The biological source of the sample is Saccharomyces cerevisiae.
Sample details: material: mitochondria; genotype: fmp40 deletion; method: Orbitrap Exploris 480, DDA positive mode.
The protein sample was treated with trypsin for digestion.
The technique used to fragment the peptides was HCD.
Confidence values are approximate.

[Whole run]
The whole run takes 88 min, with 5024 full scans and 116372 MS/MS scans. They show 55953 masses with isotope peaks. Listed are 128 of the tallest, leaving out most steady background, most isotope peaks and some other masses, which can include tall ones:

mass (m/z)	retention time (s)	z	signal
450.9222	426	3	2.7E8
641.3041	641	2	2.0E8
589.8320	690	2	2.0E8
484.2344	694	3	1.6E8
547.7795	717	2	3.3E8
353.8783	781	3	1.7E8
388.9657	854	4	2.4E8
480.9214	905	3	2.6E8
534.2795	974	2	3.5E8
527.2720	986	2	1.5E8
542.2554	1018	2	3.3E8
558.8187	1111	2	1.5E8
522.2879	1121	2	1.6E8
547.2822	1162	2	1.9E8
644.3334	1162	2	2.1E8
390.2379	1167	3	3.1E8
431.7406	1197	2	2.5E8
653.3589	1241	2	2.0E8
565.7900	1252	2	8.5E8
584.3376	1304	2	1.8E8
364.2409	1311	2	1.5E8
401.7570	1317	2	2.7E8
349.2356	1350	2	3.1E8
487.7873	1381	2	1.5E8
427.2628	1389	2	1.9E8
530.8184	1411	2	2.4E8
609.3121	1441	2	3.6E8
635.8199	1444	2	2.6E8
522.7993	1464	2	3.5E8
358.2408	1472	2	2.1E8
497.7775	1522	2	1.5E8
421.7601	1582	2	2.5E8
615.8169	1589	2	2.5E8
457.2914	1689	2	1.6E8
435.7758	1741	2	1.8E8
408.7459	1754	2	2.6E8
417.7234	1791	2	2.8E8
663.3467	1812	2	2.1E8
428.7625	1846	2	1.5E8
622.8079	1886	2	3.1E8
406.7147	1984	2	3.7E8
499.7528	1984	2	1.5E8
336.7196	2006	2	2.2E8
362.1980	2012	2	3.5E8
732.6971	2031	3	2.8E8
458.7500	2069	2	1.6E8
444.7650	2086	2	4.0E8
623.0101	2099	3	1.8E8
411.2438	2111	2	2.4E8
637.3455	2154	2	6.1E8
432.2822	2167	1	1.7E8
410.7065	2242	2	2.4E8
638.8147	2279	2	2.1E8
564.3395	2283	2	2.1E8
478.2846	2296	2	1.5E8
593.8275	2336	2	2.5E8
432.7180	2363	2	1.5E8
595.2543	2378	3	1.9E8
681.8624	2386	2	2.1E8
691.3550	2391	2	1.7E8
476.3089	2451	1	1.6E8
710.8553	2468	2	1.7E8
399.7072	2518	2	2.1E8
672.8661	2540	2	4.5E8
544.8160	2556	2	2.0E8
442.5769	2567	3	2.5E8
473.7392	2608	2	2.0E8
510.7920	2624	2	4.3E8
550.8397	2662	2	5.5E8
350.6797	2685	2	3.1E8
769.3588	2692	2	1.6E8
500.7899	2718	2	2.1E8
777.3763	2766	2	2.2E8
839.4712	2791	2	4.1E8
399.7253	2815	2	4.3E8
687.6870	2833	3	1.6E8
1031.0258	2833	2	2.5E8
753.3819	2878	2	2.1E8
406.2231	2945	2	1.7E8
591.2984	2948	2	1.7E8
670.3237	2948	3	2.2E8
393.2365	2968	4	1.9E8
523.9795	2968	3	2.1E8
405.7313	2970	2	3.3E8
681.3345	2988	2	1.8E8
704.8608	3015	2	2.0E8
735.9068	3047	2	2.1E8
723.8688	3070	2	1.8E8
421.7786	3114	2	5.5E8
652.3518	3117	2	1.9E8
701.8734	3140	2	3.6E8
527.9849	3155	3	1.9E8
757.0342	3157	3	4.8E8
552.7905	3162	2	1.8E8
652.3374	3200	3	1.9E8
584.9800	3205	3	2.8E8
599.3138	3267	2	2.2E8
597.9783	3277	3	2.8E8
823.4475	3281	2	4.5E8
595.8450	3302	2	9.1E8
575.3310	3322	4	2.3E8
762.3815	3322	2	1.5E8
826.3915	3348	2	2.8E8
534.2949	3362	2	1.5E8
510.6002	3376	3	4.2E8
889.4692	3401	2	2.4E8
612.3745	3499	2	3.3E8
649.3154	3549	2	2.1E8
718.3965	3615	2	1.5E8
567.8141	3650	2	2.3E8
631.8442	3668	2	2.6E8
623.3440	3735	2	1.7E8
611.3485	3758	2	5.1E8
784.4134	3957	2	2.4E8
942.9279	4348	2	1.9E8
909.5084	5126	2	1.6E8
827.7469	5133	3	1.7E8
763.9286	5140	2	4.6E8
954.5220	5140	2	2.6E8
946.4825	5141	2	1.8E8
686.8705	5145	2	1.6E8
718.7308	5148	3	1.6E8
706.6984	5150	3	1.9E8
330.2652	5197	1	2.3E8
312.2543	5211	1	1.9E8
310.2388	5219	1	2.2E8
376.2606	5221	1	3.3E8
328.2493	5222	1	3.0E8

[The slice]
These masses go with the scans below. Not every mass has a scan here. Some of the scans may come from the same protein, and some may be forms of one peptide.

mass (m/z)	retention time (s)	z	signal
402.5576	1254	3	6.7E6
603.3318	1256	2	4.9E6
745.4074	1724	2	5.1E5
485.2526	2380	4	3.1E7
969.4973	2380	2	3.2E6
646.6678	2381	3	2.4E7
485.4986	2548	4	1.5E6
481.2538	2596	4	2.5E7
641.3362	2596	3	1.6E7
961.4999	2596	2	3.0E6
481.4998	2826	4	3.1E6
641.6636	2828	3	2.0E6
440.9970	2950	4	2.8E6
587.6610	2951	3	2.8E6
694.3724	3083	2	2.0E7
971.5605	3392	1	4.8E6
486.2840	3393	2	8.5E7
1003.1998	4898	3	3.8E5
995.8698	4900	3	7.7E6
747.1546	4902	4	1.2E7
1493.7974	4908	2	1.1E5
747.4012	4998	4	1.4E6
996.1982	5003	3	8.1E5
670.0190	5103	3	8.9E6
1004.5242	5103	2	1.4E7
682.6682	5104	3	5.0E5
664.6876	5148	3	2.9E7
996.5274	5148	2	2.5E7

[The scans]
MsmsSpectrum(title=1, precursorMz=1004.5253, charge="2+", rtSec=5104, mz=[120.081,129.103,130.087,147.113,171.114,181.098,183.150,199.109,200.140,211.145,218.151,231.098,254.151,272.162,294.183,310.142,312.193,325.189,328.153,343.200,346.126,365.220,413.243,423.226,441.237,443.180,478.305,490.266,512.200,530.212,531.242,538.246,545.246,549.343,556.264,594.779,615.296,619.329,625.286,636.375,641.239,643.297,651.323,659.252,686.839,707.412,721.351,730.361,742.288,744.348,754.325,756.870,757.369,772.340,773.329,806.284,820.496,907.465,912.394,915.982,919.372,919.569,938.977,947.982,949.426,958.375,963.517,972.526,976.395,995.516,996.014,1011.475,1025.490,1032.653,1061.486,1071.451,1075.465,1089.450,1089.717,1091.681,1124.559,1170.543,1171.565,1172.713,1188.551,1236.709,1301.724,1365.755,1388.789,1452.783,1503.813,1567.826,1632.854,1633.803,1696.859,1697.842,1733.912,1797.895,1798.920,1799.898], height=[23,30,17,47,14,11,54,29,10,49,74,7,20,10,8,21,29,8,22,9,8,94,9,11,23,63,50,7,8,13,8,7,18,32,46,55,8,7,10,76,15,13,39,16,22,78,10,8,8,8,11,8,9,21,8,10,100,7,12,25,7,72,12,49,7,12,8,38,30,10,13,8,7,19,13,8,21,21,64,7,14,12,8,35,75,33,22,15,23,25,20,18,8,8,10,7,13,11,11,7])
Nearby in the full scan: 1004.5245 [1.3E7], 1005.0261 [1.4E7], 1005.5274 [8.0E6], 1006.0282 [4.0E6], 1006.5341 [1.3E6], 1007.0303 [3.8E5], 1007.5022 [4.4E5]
Interpreted peaks:
120.081: Imm-F
129.103: y1-H2O
130.087: y1-NH3
147.113: y1
171.114: int(GL)
181.098: int(PT-H2O)
183.150: a2
199.109: int(PT)
200.140: y2-H2O
211.145: b2
218.151: y2
231.098: int(TE)
254.151: int(LAS-H2O)
272.162: int(LAS)
294.183: b3-H2O
310.142: int(PTE-H2O)
312.193: b3
328.153: int(PTE)
343.200: int(LASA)
346.126: int(TED)
365.220: y3
413.243: a4
423.226: b4-H2O
441.237: b4
443.180: int(PTED)
478.305: y4
530.212: int(PTEDS)
549.343: y5
556.264: b5
625.286: b6-H2O
636.375: y6
643.297: b6
659.252: int(PTEDSE)
707.412: y7
744.348: a7
754.325: b7-H2O
772.340: b7
820.496: y8
912.394: b9-CH4SO
915.982: y18-CH4SO^2+
919.372: b8
919.569: y9
938.977: y18-H2O^2+
947.982: y18^2+
972.526: precursor-CH4SO^2+
976.395: b9
995.516: precursor-H2O^2+
996.014: precursor-NH3^2+
1025.490: b10-CH4SO
1032.653: y10
1124.559: b11-CH4SO
1170.543: b11-H2O
1172.713: y12-CH4SO
1188.551: b11
1236.709: y12
1365.755: y13
1388.789: y14-CH4SO
1452.783: y14
1503.813: y15-CH4SO
1632.854: y16-CH4SO
1696.859: y16
1733.912: y17-CH4SO
1797.895: y17
Proposed peptide: LPTEDSEM(ox)GLVLASALFAK (prob. 99%)

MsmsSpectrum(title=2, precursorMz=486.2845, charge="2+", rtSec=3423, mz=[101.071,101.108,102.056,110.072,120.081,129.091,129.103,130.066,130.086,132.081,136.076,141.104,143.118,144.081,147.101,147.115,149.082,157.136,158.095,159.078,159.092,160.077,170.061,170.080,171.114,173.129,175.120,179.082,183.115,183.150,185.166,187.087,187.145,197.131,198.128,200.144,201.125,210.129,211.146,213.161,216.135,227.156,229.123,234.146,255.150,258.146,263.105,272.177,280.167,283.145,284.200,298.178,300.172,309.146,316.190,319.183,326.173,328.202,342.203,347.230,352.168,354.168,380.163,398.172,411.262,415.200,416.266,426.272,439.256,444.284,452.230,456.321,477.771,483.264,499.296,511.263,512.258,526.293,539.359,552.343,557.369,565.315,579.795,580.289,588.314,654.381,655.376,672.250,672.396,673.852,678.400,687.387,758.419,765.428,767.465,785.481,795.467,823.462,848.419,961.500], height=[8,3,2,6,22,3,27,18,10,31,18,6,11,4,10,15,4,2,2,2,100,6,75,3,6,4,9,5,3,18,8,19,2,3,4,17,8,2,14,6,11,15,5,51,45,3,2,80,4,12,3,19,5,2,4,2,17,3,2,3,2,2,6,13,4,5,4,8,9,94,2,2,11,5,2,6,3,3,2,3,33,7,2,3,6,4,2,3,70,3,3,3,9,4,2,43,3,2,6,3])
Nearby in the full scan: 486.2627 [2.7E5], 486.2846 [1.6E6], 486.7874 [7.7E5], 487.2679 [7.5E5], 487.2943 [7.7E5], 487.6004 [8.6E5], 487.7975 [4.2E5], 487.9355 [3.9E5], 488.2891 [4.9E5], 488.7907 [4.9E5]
Interpreted peaks:
101.108: Imm-K
129.103: y1-H2O
130.086: y1-NH3
147.115: y1
159.092: Imm-W
173.129: int(IS-CO)
183.115: int(IS-H2O)
183.150: int(LP-CO)
201.125: int(IS)
211.146: int(LP)
216.135: y2-H2O
234.146: y2
272.177: a2
280.167: int(PIS-H2O)
298.178: int(PIS)
300.172: b2
326.173: int(DLP)
342.203: int(IDL)
347.230: y3
411.262: int(LPIS)
415.200: b3
426.272: y4-H2O
439.256: int(IDLP)
444.284: y4
477.771: precursor-NH3^2+
539.359: y5-H2O
557.369: y5
654.381: y6-H2O
655.376: y6-NH3
672.396: y6
767.465: y7-H2O
785.481: y7
Proposed peptide: WIDLPISK (prob. 99%)

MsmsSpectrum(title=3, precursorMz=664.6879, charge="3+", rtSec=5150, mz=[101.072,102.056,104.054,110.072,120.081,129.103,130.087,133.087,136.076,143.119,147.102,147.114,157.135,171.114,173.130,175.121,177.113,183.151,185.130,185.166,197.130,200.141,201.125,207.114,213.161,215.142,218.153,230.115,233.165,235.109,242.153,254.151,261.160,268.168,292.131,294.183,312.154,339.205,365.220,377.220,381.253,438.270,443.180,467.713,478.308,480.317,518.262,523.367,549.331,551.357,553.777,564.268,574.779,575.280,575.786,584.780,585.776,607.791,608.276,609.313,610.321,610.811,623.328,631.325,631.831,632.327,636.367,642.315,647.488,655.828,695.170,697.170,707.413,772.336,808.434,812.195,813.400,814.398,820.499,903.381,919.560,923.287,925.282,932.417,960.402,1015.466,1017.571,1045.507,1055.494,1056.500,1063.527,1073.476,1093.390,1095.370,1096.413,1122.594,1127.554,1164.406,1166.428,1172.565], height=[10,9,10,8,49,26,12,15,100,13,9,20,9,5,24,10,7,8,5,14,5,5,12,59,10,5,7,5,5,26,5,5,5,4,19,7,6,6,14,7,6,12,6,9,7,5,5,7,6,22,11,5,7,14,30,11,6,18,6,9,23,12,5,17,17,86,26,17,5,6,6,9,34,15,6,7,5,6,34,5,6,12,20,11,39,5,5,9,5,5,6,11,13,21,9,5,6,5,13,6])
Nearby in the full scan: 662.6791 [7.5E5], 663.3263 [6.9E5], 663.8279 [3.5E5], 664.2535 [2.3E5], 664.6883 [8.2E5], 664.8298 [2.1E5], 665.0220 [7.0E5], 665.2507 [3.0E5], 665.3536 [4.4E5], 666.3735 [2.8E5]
Against scan 1, this peptide measures about 15.99 Da lighter. Shared peaks include that scan's y2, y3, y4, y5, y6, y7, y8 and y9. Moved by the same mass: that scan's b8 to 903.381, b9 to 960.402, b11 to 1172.565.
Interpreted peaks:
102.056: Imm-E
104.054: Imm-M
120.081: Imm-F
129.103: y1-H2O
130.087: y1-NH3
147.114: y1
183.151: a2
200.141: y2-H2O
201.125: y2-NH3
218.153: y2
230.115: int(ASA)
294.183: b3-H2O
365.220: y3
443.180: int(PTED)
478.308: y4
549.331: y5
636.367: y6
707.413: y7
772.336: b7
820.499: y8
903.381: b8
919.560: y9
960.402: b9
1055.494: b10-H2O
1056.500: b10-H2O M+1
1073.476: b10
1172.565: b11
Proposed peptide: LPTEDSEMGLVLASALFAK (prob. 98%)

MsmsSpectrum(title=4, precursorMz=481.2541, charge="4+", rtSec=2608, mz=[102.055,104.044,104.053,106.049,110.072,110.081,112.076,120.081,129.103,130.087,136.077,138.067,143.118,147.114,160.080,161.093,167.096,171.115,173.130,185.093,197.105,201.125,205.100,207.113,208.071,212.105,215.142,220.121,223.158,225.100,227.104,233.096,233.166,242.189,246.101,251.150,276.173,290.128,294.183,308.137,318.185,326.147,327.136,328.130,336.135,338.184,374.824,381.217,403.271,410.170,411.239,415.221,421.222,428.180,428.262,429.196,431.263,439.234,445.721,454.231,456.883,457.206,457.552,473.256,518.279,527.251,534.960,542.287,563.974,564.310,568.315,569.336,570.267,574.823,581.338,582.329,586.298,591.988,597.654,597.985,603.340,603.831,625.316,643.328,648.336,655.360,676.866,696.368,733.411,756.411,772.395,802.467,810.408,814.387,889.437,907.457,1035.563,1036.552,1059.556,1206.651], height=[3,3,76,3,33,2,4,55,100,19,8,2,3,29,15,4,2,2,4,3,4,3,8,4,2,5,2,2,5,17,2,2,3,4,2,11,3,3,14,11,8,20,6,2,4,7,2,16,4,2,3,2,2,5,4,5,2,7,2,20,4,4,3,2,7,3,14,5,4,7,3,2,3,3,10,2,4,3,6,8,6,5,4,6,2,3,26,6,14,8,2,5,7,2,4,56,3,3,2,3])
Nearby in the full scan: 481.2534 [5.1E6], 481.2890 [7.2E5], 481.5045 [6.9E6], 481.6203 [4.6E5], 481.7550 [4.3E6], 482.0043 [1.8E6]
Interpreted peaks:
104.053: Imm-M
110.072: Imm-H
120.081: Imm-F
129.103: y1-H2O
130.087: y1-NH3
143.118: int(GL-CO)
147.114: y1
171.115: int(GL)
173.130: int(TV-CO)
197.105: int(SH-CO)
201.125: int(TV)
205.100: a2
212.105: int(PN)
223.158: int(HL-CO)
225.100: int(SH)
233.096: b2
242.189: int(LK)
251.150: int(HL)
276.173: y2-H2O
294.183: y2
308.137: int(TSH-H2O)
318.185: int(LFG)
326.147: int(TSH)
338.184: int(SHL)
381.217: y3
428.180: int(PNDT)
439.234: int(TSHL)
445.721: y8-NH3^2+
454.231: y8^2+
518.279: y9^2+
527.251: int(PNDTV)
534.960: y14^3+
563.974: y15^3+
564.310: y5-NH3
570.267: b5
574.823: y10^2+
581.338: y5
597.654: y16^3+
597.985: y16^3+ M+1
603.340: y11^2+
676.866: y12^2+
696.368: y6
733.411: y13^2+
810.408: y7
889.437: y8-H2O
907.457: y8
1035.563: y9
Proposed peptide: MTSHLFGLKPNDTVSFK (prob. 99%)

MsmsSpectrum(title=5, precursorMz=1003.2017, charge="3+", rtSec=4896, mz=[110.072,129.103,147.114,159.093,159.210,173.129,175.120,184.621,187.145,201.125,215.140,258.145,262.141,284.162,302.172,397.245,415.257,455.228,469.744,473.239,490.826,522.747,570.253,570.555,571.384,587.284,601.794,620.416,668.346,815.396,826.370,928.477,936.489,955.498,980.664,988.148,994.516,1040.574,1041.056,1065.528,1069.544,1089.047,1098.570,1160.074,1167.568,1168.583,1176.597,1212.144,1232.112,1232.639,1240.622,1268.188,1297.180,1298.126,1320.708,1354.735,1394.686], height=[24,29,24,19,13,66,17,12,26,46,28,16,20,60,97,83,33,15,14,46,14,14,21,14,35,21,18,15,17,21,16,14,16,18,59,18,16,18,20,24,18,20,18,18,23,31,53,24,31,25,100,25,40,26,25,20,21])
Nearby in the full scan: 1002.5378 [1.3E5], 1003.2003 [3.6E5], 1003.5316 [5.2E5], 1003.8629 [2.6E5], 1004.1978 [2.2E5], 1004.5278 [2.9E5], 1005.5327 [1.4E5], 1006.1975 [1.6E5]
Interpreted peaks: none made
Proposed peptide: not identified

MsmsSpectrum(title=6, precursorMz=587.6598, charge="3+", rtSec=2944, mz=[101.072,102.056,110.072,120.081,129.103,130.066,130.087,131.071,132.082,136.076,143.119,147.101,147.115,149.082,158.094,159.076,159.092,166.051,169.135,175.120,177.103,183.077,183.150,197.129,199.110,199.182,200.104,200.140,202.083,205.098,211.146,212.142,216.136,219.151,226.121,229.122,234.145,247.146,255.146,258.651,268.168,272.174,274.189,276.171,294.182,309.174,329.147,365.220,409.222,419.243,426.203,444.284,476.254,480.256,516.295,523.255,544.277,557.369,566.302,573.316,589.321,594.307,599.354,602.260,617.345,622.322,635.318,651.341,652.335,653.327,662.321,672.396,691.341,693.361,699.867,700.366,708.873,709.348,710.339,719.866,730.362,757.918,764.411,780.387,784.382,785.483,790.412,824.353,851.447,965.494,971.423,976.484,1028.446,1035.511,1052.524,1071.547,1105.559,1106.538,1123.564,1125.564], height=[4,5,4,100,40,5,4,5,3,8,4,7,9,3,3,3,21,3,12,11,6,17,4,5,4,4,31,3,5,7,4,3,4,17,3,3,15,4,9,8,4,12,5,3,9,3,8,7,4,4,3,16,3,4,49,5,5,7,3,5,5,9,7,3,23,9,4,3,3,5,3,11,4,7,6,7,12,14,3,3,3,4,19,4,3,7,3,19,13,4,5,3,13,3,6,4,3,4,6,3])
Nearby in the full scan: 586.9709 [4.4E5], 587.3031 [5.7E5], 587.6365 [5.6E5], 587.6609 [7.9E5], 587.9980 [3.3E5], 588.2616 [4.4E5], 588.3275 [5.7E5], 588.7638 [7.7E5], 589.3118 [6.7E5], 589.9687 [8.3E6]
Compared with scan 2, the neutral mass is about 789.40 Da heavier. Shared peaks include scan 2's y1, y2, y4, y5, y6 and y7.
Interpreted peaks:
120.081: Imm-F
129.103: y1-H2O
130.087: y1-NH3
147.115: y1
159.092: Imm-W
216.136: y2-H2O
219.151: a2
234.145: y2
247.146: b2
444.284: y4
557.369: y5
662.321: b6
672.396: y6
757.918: y13^2+
764.411: b13^2+
785.483: y7
790.412: b7
976.484: b8
Proposed peptide: VFKGDDKWIDLPISK (prob. 99%)

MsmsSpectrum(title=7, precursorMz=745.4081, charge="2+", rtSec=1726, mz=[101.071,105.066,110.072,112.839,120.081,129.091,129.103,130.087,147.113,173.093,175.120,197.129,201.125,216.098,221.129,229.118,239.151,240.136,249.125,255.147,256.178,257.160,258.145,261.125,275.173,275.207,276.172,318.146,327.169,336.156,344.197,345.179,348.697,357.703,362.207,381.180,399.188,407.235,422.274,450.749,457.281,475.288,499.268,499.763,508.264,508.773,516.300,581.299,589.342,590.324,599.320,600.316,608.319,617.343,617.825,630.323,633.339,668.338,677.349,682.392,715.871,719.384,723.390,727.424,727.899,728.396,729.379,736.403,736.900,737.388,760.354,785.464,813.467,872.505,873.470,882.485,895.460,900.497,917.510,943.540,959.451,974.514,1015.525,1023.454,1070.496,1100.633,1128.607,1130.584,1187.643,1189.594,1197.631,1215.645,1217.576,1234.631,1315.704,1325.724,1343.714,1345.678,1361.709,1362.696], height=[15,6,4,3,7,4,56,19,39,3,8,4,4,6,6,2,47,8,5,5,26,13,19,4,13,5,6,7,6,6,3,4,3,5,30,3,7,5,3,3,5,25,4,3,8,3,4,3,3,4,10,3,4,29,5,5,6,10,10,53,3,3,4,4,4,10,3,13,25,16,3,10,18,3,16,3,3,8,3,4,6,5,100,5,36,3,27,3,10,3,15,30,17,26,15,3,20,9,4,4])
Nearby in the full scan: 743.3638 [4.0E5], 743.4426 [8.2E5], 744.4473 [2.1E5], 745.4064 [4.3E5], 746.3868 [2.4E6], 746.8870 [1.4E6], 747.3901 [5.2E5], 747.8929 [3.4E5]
Interpreted peaks:
101.071: Imm-Q
129.103: y1-H2O
130.087: y1-NH3
147.113: y1
197.129: int(PV)
201.125: int(LS)
216.098: int(SQ)
229.118: int(DL)
239.151: b2-NH3
256.178: b2
257.160: y2-H2O
258.145: y2-NH3
261.125: int(PY)
275.173: y2
344.197: y3-H2O
345.179: y3-NH3
348.697: b6-H2O^2+
357.703: b6^2+
362.207: y3
399.188: int(PVSD)
407.235: b7^2+
450.749: b8^2+
457.281: y4-H2O
475.288: y4
499.268: b4-NH3
508.264: b9^2+
516.300: b4
590.324: y5
600.316: b5-NH3
608.319: b11^2+
617.343: b5
617.825: y11^2+
677.349: y6
736.403: precursor-H2O^2+
736.900: precursor-NH3^2+
785.464: a7
813.467: b7
872.505: a8
873.470: y8
882.485: b8-H2O
900.497: b8
974.514: y9
1015.525: b9
1128.607: b10
1187.643: a11
1197.631: b11-H2O
1215.645: b11
1234.631: y11
1315.704: a12
1343.714: b12
Proposed peptide: VRPYTPVSDLSQK (prob. 99%)

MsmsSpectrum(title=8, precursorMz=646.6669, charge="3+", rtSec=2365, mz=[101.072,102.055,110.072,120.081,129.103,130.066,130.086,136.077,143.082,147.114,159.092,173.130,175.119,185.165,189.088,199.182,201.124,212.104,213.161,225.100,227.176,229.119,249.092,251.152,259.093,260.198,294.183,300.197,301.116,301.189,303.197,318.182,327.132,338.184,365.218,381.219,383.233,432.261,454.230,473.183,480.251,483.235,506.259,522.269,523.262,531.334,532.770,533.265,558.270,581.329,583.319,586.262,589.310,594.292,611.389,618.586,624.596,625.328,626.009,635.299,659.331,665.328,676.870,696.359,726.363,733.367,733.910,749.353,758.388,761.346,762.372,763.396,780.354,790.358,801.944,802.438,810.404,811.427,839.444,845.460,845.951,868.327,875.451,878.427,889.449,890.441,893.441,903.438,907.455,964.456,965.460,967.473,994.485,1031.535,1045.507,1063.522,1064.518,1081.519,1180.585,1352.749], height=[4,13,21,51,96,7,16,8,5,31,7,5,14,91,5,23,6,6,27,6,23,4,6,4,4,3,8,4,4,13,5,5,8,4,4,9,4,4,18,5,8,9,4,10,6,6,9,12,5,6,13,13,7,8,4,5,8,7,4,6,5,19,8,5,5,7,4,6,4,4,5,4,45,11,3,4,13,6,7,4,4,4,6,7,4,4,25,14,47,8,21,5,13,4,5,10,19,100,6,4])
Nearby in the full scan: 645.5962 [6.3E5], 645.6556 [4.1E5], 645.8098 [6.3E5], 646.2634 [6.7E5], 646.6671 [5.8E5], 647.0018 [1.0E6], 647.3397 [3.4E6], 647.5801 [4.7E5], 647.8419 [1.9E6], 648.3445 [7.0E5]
Relative to scan 4, this peptide measures about 15.99 Da heavier. Recurring here: scan 4's y2, y3, y5, y6, y7, y8, y8^2+ and y12^2+. Moved by the same mass: scan 4's b2 to 249.092, b5 to 586.262.
Interpreted peaks:
110.072: Imm-H
120.081: Imm-F
129.103: y1-H2O
130.086: y1-NH3
147.114: y1
249.092: b2
294.183: y2
318.182: int(LFG)
327.132: int(PND)
338.184: int(SHL)
381.219: y3
454.230: y8^2+
473.183: b4
522.269: b5-CH4SO
558.270: a5
581.329: y5
586.262: b5
676.870: y12^2+
696.359: y6
726.363: b7-CH4SO
790.358: b7
801.944: y14^2+
810.404: y7
839.444: b8-CH4SO
845.460: y15^2+
875.451: a8
889.449: y8-H2O
890.441: y8-NH3
903.438: b8
907.455: y8
1031.535: b9
Proposed peptide: M(ox)TSHLFGLKPNDTVSFK (prob. 99%)
Probably co-isolated: LVSTIDANFADK, charge 2, m/z 647.34; its peaks: b2 213.161, y4 480.251, y5 594.292, y6 665.328, y7 780.354, y8 893.441, y9 994.485, y10 1081.519, y11 1180.585

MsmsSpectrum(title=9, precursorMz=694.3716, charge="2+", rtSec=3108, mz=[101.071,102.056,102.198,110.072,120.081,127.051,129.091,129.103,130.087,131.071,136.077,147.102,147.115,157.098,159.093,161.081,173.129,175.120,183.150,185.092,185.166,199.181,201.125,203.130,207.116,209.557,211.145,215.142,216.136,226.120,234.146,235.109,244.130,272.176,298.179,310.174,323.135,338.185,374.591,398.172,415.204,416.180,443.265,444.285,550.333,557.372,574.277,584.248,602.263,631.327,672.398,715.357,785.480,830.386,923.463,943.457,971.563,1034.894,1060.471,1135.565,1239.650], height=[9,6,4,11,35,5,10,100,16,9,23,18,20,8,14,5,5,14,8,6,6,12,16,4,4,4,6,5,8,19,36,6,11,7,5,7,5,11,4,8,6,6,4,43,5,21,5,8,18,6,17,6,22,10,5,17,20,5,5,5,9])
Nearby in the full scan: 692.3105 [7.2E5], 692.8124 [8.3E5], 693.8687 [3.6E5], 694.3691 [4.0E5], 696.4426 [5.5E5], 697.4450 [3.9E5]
Interpreted peaks:
129.103: y1-H2O
130.087: y1-NH3
147.115: y1
159.093: Imm-W
216.136: y2-H2O
234.146: y2
298.179: int(PIS)
398.172: b4-H2O
415.204: int(WID)
416.180: b4
444.285: y4
550.333: y9^2+
557.372: y5
584.248: b5-H2O
602.263: b5
672.398: y6
785.480: y7
943.457: b8
971.563: y8
Proposed peptide: GDDKWIDLPISK with an M+1 precursor (prob. 99%)

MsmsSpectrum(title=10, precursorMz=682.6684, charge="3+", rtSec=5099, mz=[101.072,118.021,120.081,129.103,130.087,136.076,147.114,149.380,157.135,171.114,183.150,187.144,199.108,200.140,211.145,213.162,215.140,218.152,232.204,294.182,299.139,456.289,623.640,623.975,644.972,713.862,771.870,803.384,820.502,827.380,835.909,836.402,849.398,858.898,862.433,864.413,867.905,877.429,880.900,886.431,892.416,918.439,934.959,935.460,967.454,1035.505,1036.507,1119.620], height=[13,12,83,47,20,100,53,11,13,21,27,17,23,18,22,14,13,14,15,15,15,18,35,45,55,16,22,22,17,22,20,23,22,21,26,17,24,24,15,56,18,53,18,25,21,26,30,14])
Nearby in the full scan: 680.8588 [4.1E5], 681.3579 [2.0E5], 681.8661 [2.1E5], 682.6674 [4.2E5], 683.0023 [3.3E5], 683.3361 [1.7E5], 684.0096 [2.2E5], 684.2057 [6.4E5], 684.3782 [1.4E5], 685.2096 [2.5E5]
Interpreted peaks:
120.081: Imm-F
129.103: y1-H2O
130.087: y1-NH3
147.114: y1
183.150: a2
200.140: y2-H2O
211.145: b2
218.152: y2
294.182: b3-H2O
644.972: y18^3+
803.384: y15^2+
820.502: y8
835.909: y16-CH4SO^2+
858.898: y16-H2O^2+
867.905: y16^2+
886.431: y17-CH4SO^2+
918.439: y17^2+
Proposed peptide: LPTEDSEM(ox)GLVLASALFAK with a calcium ion in place of two protons (+37.947 Da); the site is not settled (prob. 40%)

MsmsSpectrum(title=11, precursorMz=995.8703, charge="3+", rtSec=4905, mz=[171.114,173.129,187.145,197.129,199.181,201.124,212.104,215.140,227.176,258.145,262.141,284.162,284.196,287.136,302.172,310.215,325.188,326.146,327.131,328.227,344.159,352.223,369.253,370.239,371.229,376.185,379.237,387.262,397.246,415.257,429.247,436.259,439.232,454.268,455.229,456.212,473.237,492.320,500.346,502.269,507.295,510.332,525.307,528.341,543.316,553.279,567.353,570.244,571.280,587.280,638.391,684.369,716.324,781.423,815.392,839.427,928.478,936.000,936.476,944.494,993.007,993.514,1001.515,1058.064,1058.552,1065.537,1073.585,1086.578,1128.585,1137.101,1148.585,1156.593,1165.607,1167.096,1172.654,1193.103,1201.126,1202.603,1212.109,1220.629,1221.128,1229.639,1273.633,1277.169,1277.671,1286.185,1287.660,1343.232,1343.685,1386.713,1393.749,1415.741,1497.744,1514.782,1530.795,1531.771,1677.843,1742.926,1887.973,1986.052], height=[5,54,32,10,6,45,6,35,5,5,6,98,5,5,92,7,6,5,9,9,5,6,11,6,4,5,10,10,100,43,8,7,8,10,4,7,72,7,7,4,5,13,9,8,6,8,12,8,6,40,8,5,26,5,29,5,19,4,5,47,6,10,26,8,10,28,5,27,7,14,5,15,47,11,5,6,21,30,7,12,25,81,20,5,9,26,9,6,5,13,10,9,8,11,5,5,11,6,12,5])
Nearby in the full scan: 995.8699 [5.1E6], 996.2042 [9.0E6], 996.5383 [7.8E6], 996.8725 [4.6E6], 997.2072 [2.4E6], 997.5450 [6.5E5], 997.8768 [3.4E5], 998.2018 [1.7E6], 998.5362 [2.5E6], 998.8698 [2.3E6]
Interpreted peaks:
171.114: int(LG)
173.129: a2
187.145: int(IT-CO)
197.129: int(IT-H2O)
199.181: int(LL-CO)
201.124: b2
212.104: int(NP)
215.140: int(IT)
227.176: int(LL)
262.141: y2
284.162: b3-H2O
284.196: int(LLG)
287.136: int(GAGT)
302.172: b3
310.215: int(ITL-H2O)
325.188: int(INP)
326.146: int(NPN)
327.131: int(PND)
328.227: int(ITL)
376.185: y3
387.262: a4
397.246: b4-H2O
415.257: b4
455.229: y4-H2O
456.212: y4-NH3
473.237: y4
500.346: a5
502.269: int(PLYQ)
510.332: b5-H2O
528.341: b5
567.353: b6-H2O
587.280: y5
638.391: b7-H2O
716.324: y6
815.392: y7
839.427: y14^2+
928.478: y8
944.494: y16^2+
993.007: y17-NH3^2+
993.514: y17-NH3^2+ M+1
1001.515: y17^2+
1058.064: y18^2+
1065.537: y9
1086.578: y19^2+
1128.585: y20-NH3^2+
1137.101: y20^2+
1156.593: y21-H2O^2+
1165.607: y21^2+
1201.126: y22^2+
1202.603: y10
1220.629: y23-H2O^2+
1221.128: y23-NH3^2+
1229.639: y23^2+
1273.633: y11
1277.169: y24-H2O^2+
1277.671: y24-NH3^2+
1286.185: y24^2+
1386.713: y12
1497.744: y13-NH3
1514.782: y13
1677.843: y14
1887.973: y16
Proposed peptide: SITLLGAGTGINPLYQLAHHIVENPNDK (prob. 99%)

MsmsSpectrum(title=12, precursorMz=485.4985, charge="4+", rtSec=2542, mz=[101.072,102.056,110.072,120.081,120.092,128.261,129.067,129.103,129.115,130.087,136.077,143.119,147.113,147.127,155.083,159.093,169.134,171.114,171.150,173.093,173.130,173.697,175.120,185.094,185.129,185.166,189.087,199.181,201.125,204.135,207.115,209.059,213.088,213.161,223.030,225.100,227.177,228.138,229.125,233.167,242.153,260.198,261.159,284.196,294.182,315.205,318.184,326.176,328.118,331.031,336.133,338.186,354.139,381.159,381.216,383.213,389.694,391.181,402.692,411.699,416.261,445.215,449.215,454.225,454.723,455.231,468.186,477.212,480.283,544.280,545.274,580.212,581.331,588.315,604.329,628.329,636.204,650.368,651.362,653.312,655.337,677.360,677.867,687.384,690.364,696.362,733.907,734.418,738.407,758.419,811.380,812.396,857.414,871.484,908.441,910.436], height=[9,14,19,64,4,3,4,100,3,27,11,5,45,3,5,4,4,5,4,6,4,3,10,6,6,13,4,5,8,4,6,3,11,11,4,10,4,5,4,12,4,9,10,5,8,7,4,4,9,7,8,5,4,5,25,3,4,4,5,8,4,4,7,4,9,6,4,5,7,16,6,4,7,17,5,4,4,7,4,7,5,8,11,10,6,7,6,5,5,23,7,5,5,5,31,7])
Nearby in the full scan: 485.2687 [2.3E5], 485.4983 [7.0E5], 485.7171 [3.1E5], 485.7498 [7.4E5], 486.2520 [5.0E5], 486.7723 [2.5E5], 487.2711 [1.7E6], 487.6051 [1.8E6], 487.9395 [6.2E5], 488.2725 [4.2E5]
Against scan 8, the neutral mass is about 0.99 Da heavier. Shared peaks include that scan's y1, y2, y3, y5 and y6. Moved by the same mass, divided by the ion's charge: scan 8's y7 to 811.380, y8 to 908.441, y8^2+ to 454.723, y12^2+ to 677.360.
Interpreted peaks:
110.072: Imm-H
120.081: Imm-F
129.103: y1-H2O
130.087: y1-NH3
147.113: y1
185.094: b2-CH4SO
294.182: y2
318.184: int(LFG)
338.186: int(SHL)
381.216: y3
454.723: y8^2+
480.283: y4
581.331: y5
677.360: y12^2+
677.867: y12^2+ M+1
696.362: y6
733.907: y13^2+
811.380: y7
908.441: y8
Proposed peptide: M(ox)TSHLFGLKPN(deam)DTVSFK (prob. 98%)

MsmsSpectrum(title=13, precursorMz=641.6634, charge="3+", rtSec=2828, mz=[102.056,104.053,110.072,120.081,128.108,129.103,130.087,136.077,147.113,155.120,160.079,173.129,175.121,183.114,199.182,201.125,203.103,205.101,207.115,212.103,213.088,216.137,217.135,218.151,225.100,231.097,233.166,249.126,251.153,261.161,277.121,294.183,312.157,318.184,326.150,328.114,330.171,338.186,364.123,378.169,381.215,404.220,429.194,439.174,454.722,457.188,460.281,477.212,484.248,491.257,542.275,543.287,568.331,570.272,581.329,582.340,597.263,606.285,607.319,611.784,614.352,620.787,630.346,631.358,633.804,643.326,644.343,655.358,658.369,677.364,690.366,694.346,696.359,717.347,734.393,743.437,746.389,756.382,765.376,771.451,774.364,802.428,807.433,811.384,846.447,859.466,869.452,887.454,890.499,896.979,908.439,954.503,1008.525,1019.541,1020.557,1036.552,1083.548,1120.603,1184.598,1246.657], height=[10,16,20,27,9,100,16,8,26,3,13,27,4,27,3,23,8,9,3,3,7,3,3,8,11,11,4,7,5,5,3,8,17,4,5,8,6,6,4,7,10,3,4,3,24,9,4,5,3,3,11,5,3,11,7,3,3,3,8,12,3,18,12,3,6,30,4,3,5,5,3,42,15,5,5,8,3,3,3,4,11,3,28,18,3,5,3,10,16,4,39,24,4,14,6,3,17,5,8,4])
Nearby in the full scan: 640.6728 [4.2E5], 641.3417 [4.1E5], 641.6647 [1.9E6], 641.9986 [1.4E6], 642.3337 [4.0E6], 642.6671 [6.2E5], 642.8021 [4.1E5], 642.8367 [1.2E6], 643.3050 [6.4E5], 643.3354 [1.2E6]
Compared with scan 4, this peptide measures about 0.98 Da heavier. Recurring here: that scan's b5, y1, y2, y3, y5 and y6. Moved by the same mass, divided by the ion's charge: scan 4's y7 to 811.384, y8 to 908.439, y8^2+ to 454.722, y12^2+ to 677.364.
Interpreted peaks:
104.053: Imm-M
110.072: Imm-H
120.081: Imm-F
129.103: y1-H2O
130.087: y1-NH3
147.113: y1
205.101: a2
294.183: y2
318.184: int(LFG)
328.114: int(PN(deam)D)
338.186: int(SHL)
381.215: y3
429.194: a4
439.174: b4-H2O
454.722: y8^2+
457.188: b4
542.275: a5
570.272: b5
581.329: y5
677.364: y12^2+
696.359: y6
717.347: b6
774.364: b7
802.428: y14^2+
811.384: y7
887.454: b8
908.439: y8
Proposed peptide: MTSHLFGLKPN(deam)DTVSFK (prob. 99%)

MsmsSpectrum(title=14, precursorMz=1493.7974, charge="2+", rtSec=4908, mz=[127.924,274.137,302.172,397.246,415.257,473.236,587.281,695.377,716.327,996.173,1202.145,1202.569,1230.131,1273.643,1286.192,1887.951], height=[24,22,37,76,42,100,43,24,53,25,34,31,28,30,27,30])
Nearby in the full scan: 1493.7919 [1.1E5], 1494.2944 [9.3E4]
Interpreted peaks:
302.172: b3
397.246: b4-H2O
415.257: b4
473.236: y4
587.281: y5
716.327: y6
1202.569: y10
1273.643: y11
1286.192: y24^2+
1887.951: y16
Proposed peptide: SITLLGAGTGINPLYQLAHHIVENPNDK with an M+1 precursor (prob. 70%); else SITLLGAGTGIN(deam)PLYQLAHHIVENPNDK (prob. 15%)

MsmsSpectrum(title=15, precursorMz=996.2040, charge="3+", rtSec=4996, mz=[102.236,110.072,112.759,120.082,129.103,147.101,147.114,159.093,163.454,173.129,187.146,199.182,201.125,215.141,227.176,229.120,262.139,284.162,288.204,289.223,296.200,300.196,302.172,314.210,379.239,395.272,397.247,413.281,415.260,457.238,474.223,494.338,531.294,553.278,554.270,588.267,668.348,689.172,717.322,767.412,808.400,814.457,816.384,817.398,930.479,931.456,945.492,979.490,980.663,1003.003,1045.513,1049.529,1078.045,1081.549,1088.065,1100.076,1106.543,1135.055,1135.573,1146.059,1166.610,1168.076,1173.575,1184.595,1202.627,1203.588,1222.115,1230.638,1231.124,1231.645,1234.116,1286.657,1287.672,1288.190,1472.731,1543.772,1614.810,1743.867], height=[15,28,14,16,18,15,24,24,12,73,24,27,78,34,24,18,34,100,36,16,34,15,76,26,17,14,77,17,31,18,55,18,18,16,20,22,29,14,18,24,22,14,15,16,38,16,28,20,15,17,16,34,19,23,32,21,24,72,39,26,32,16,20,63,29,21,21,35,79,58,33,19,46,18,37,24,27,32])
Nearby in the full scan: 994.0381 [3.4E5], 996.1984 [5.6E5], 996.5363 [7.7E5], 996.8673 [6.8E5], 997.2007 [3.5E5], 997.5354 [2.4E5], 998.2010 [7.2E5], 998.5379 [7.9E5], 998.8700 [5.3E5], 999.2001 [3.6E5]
Compared with scan 11, this peptide measures about 1.00 Da heavier. Recurring here: that scan's b2, b3, b4 and y2. Moved by the same mass, divided by the ion's charge: that scan's y6 to 717.322, y7 to 816.384, y10 to 1203.588, y24^2+ to 1286.657.
Interpreted peaks:
110.072: Imm-H
129.103: y1-H2O
147.114: y1
173.129: a2
201.125: b2
262.139: y2
284.162: b3-H2O
302.172: b3
397.247: b4-H2O
415.260: b4
474.223: y4
588.267: y5
717.322: y6
814.457: b9
816.384: y7
1049.529: y18-H2O^2+
1078.045: y19-H2O^2+
1203.588: y10
1286.657: y24^2+
Proposed peptide: SITLLGAGTGINPLYQLAHHIVENPN(deam)DK (prob. 85%)

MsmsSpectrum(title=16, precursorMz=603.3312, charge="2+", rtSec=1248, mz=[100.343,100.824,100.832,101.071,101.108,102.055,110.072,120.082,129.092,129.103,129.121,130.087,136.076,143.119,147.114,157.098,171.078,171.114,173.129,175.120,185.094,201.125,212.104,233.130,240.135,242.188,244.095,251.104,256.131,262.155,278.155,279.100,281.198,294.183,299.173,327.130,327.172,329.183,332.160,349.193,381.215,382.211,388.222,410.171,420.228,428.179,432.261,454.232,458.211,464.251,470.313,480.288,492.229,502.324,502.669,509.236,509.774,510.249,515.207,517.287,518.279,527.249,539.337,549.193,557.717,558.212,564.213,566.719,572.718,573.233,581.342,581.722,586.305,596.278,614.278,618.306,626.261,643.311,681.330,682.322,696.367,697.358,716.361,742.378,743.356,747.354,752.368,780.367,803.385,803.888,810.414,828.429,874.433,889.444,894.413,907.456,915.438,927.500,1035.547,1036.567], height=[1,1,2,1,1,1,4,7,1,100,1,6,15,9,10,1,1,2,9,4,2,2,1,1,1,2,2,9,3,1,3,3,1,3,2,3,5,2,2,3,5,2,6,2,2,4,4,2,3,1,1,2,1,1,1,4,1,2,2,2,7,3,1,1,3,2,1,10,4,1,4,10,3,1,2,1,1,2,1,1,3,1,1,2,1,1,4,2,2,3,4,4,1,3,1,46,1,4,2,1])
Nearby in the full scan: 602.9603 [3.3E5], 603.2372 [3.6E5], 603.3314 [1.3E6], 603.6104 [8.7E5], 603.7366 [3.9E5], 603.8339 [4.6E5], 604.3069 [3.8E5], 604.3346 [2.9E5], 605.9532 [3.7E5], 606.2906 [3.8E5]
Compared with scan 4, this peptide measures about 716.34 Da lighter. Recurring here: that scan's y1, y2, y3, y8, y8^2+, y9 and y9^2+.
Interpreted peaks:
101.108: Imm-K
120.082: Imm-F
129.103: y1-H2O
130.087: y1-NH3
143.119: a2
147.114: y1
171.114: b2
281.198: b3-H2O
294.183: y2
327.130: int(PND)
381.215: y3
428.179: int(PNDT)
454.232: y8^2+
480.288: y4
518.279: y9^2+
527.249: int(PNDTV)
614.278: int(PNDTVS)
889.444: y8-H2O
907.456: y8
1035.547: y9
Proposed peptide: GLKPNDTVSFK (prob. 99%)

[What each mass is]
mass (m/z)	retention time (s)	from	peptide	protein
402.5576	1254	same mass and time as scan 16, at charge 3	GLKPNDTVSFK	MCR1
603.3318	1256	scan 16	GLKPNDTVSFK	MCR1
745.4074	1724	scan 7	VRPYTPVSDLSQK	MCR1
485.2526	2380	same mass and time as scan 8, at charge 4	M(ox)TSHLFGLKPNDTVSFK	MCR1
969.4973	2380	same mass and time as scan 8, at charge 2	M(ox)TSHLFGLKPNDTVSFK	MCR1
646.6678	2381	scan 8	M(ox)TSHLFGLKPNDTVSFK	MCR1
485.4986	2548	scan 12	M(ox)TSHLFGLKPN(deam)DTVSFK	MCR1
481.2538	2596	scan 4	MTSHLFGLKPNDTVSFK	MCR1
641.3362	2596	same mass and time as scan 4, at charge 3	MTSHLFGLKPNDTVSFK	MCR1
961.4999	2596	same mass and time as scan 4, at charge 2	MTSHLFGLKPNDTVSFK	MCR1
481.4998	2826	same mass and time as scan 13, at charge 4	MTSHLFGLKPN(deam)DTVSFK	MCR1
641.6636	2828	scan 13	MTSHLFGLKPN(deam)DTVSFK	MCR1
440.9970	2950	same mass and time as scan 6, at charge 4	VFKGDDKWIDLPISK	MCR1
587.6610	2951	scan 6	VFKGDDKWIDLPISK	MCR1
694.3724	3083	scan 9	GDDKWIDLPISK with an M+1 precursor	MCR1
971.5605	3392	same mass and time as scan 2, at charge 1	WIDLPISK	MCR1
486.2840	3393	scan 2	WIDLPISK	MCR1
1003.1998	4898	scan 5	unknown	-
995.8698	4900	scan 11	SITLLGAGTGINPLYQLAHHIVENPNDK	MCR1
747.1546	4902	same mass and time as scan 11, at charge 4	SITLLGAGTGINPLYQLAHHIVENPNDK	MCR1
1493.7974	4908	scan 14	SITLLGAGTGINPLYQLAHHIVENPNDK with an M+1 precursor (uncertain)	MCR1
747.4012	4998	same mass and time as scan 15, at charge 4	SITLLGAGTGINPLYQLAHHIVENPN(deam)DK	MCR1
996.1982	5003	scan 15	SITLLGAGTGINPLYQLAHHIVENPN(deam)DK	MCR1
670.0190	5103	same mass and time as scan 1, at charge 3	LPTEDSEM(ox)GLVLASALFAK	MCR1
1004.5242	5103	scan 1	LPTEDSEM(ox)GLVLASALFAK	MCR1
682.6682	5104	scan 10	LPTEDSEM(ox)GLVLASALFAK, carrying a calcium ion in place of two protons (+37.947 Da) at an undetermined site (only a guess)	MCR1, if the peptide is right
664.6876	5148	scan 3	LPTEDSEMGLVLASALFAK	MCR1
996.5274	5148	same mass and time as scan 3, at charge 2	LPTEDSEMGLVLASALFAK	MCR1

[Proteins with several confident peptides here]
- Scans 1, 2, 3, 4, 6, 7, 8, 9, 11, 12, 13, 14, 15 and 16: 8 peptides of NADH-cytochrome b5 reductase 2 (MCR1, P36060). These scans cover residues 46-60, 75-93, 103-115, 130-146 and 161-188 of its 302 residues. Scan 10 may belong here too.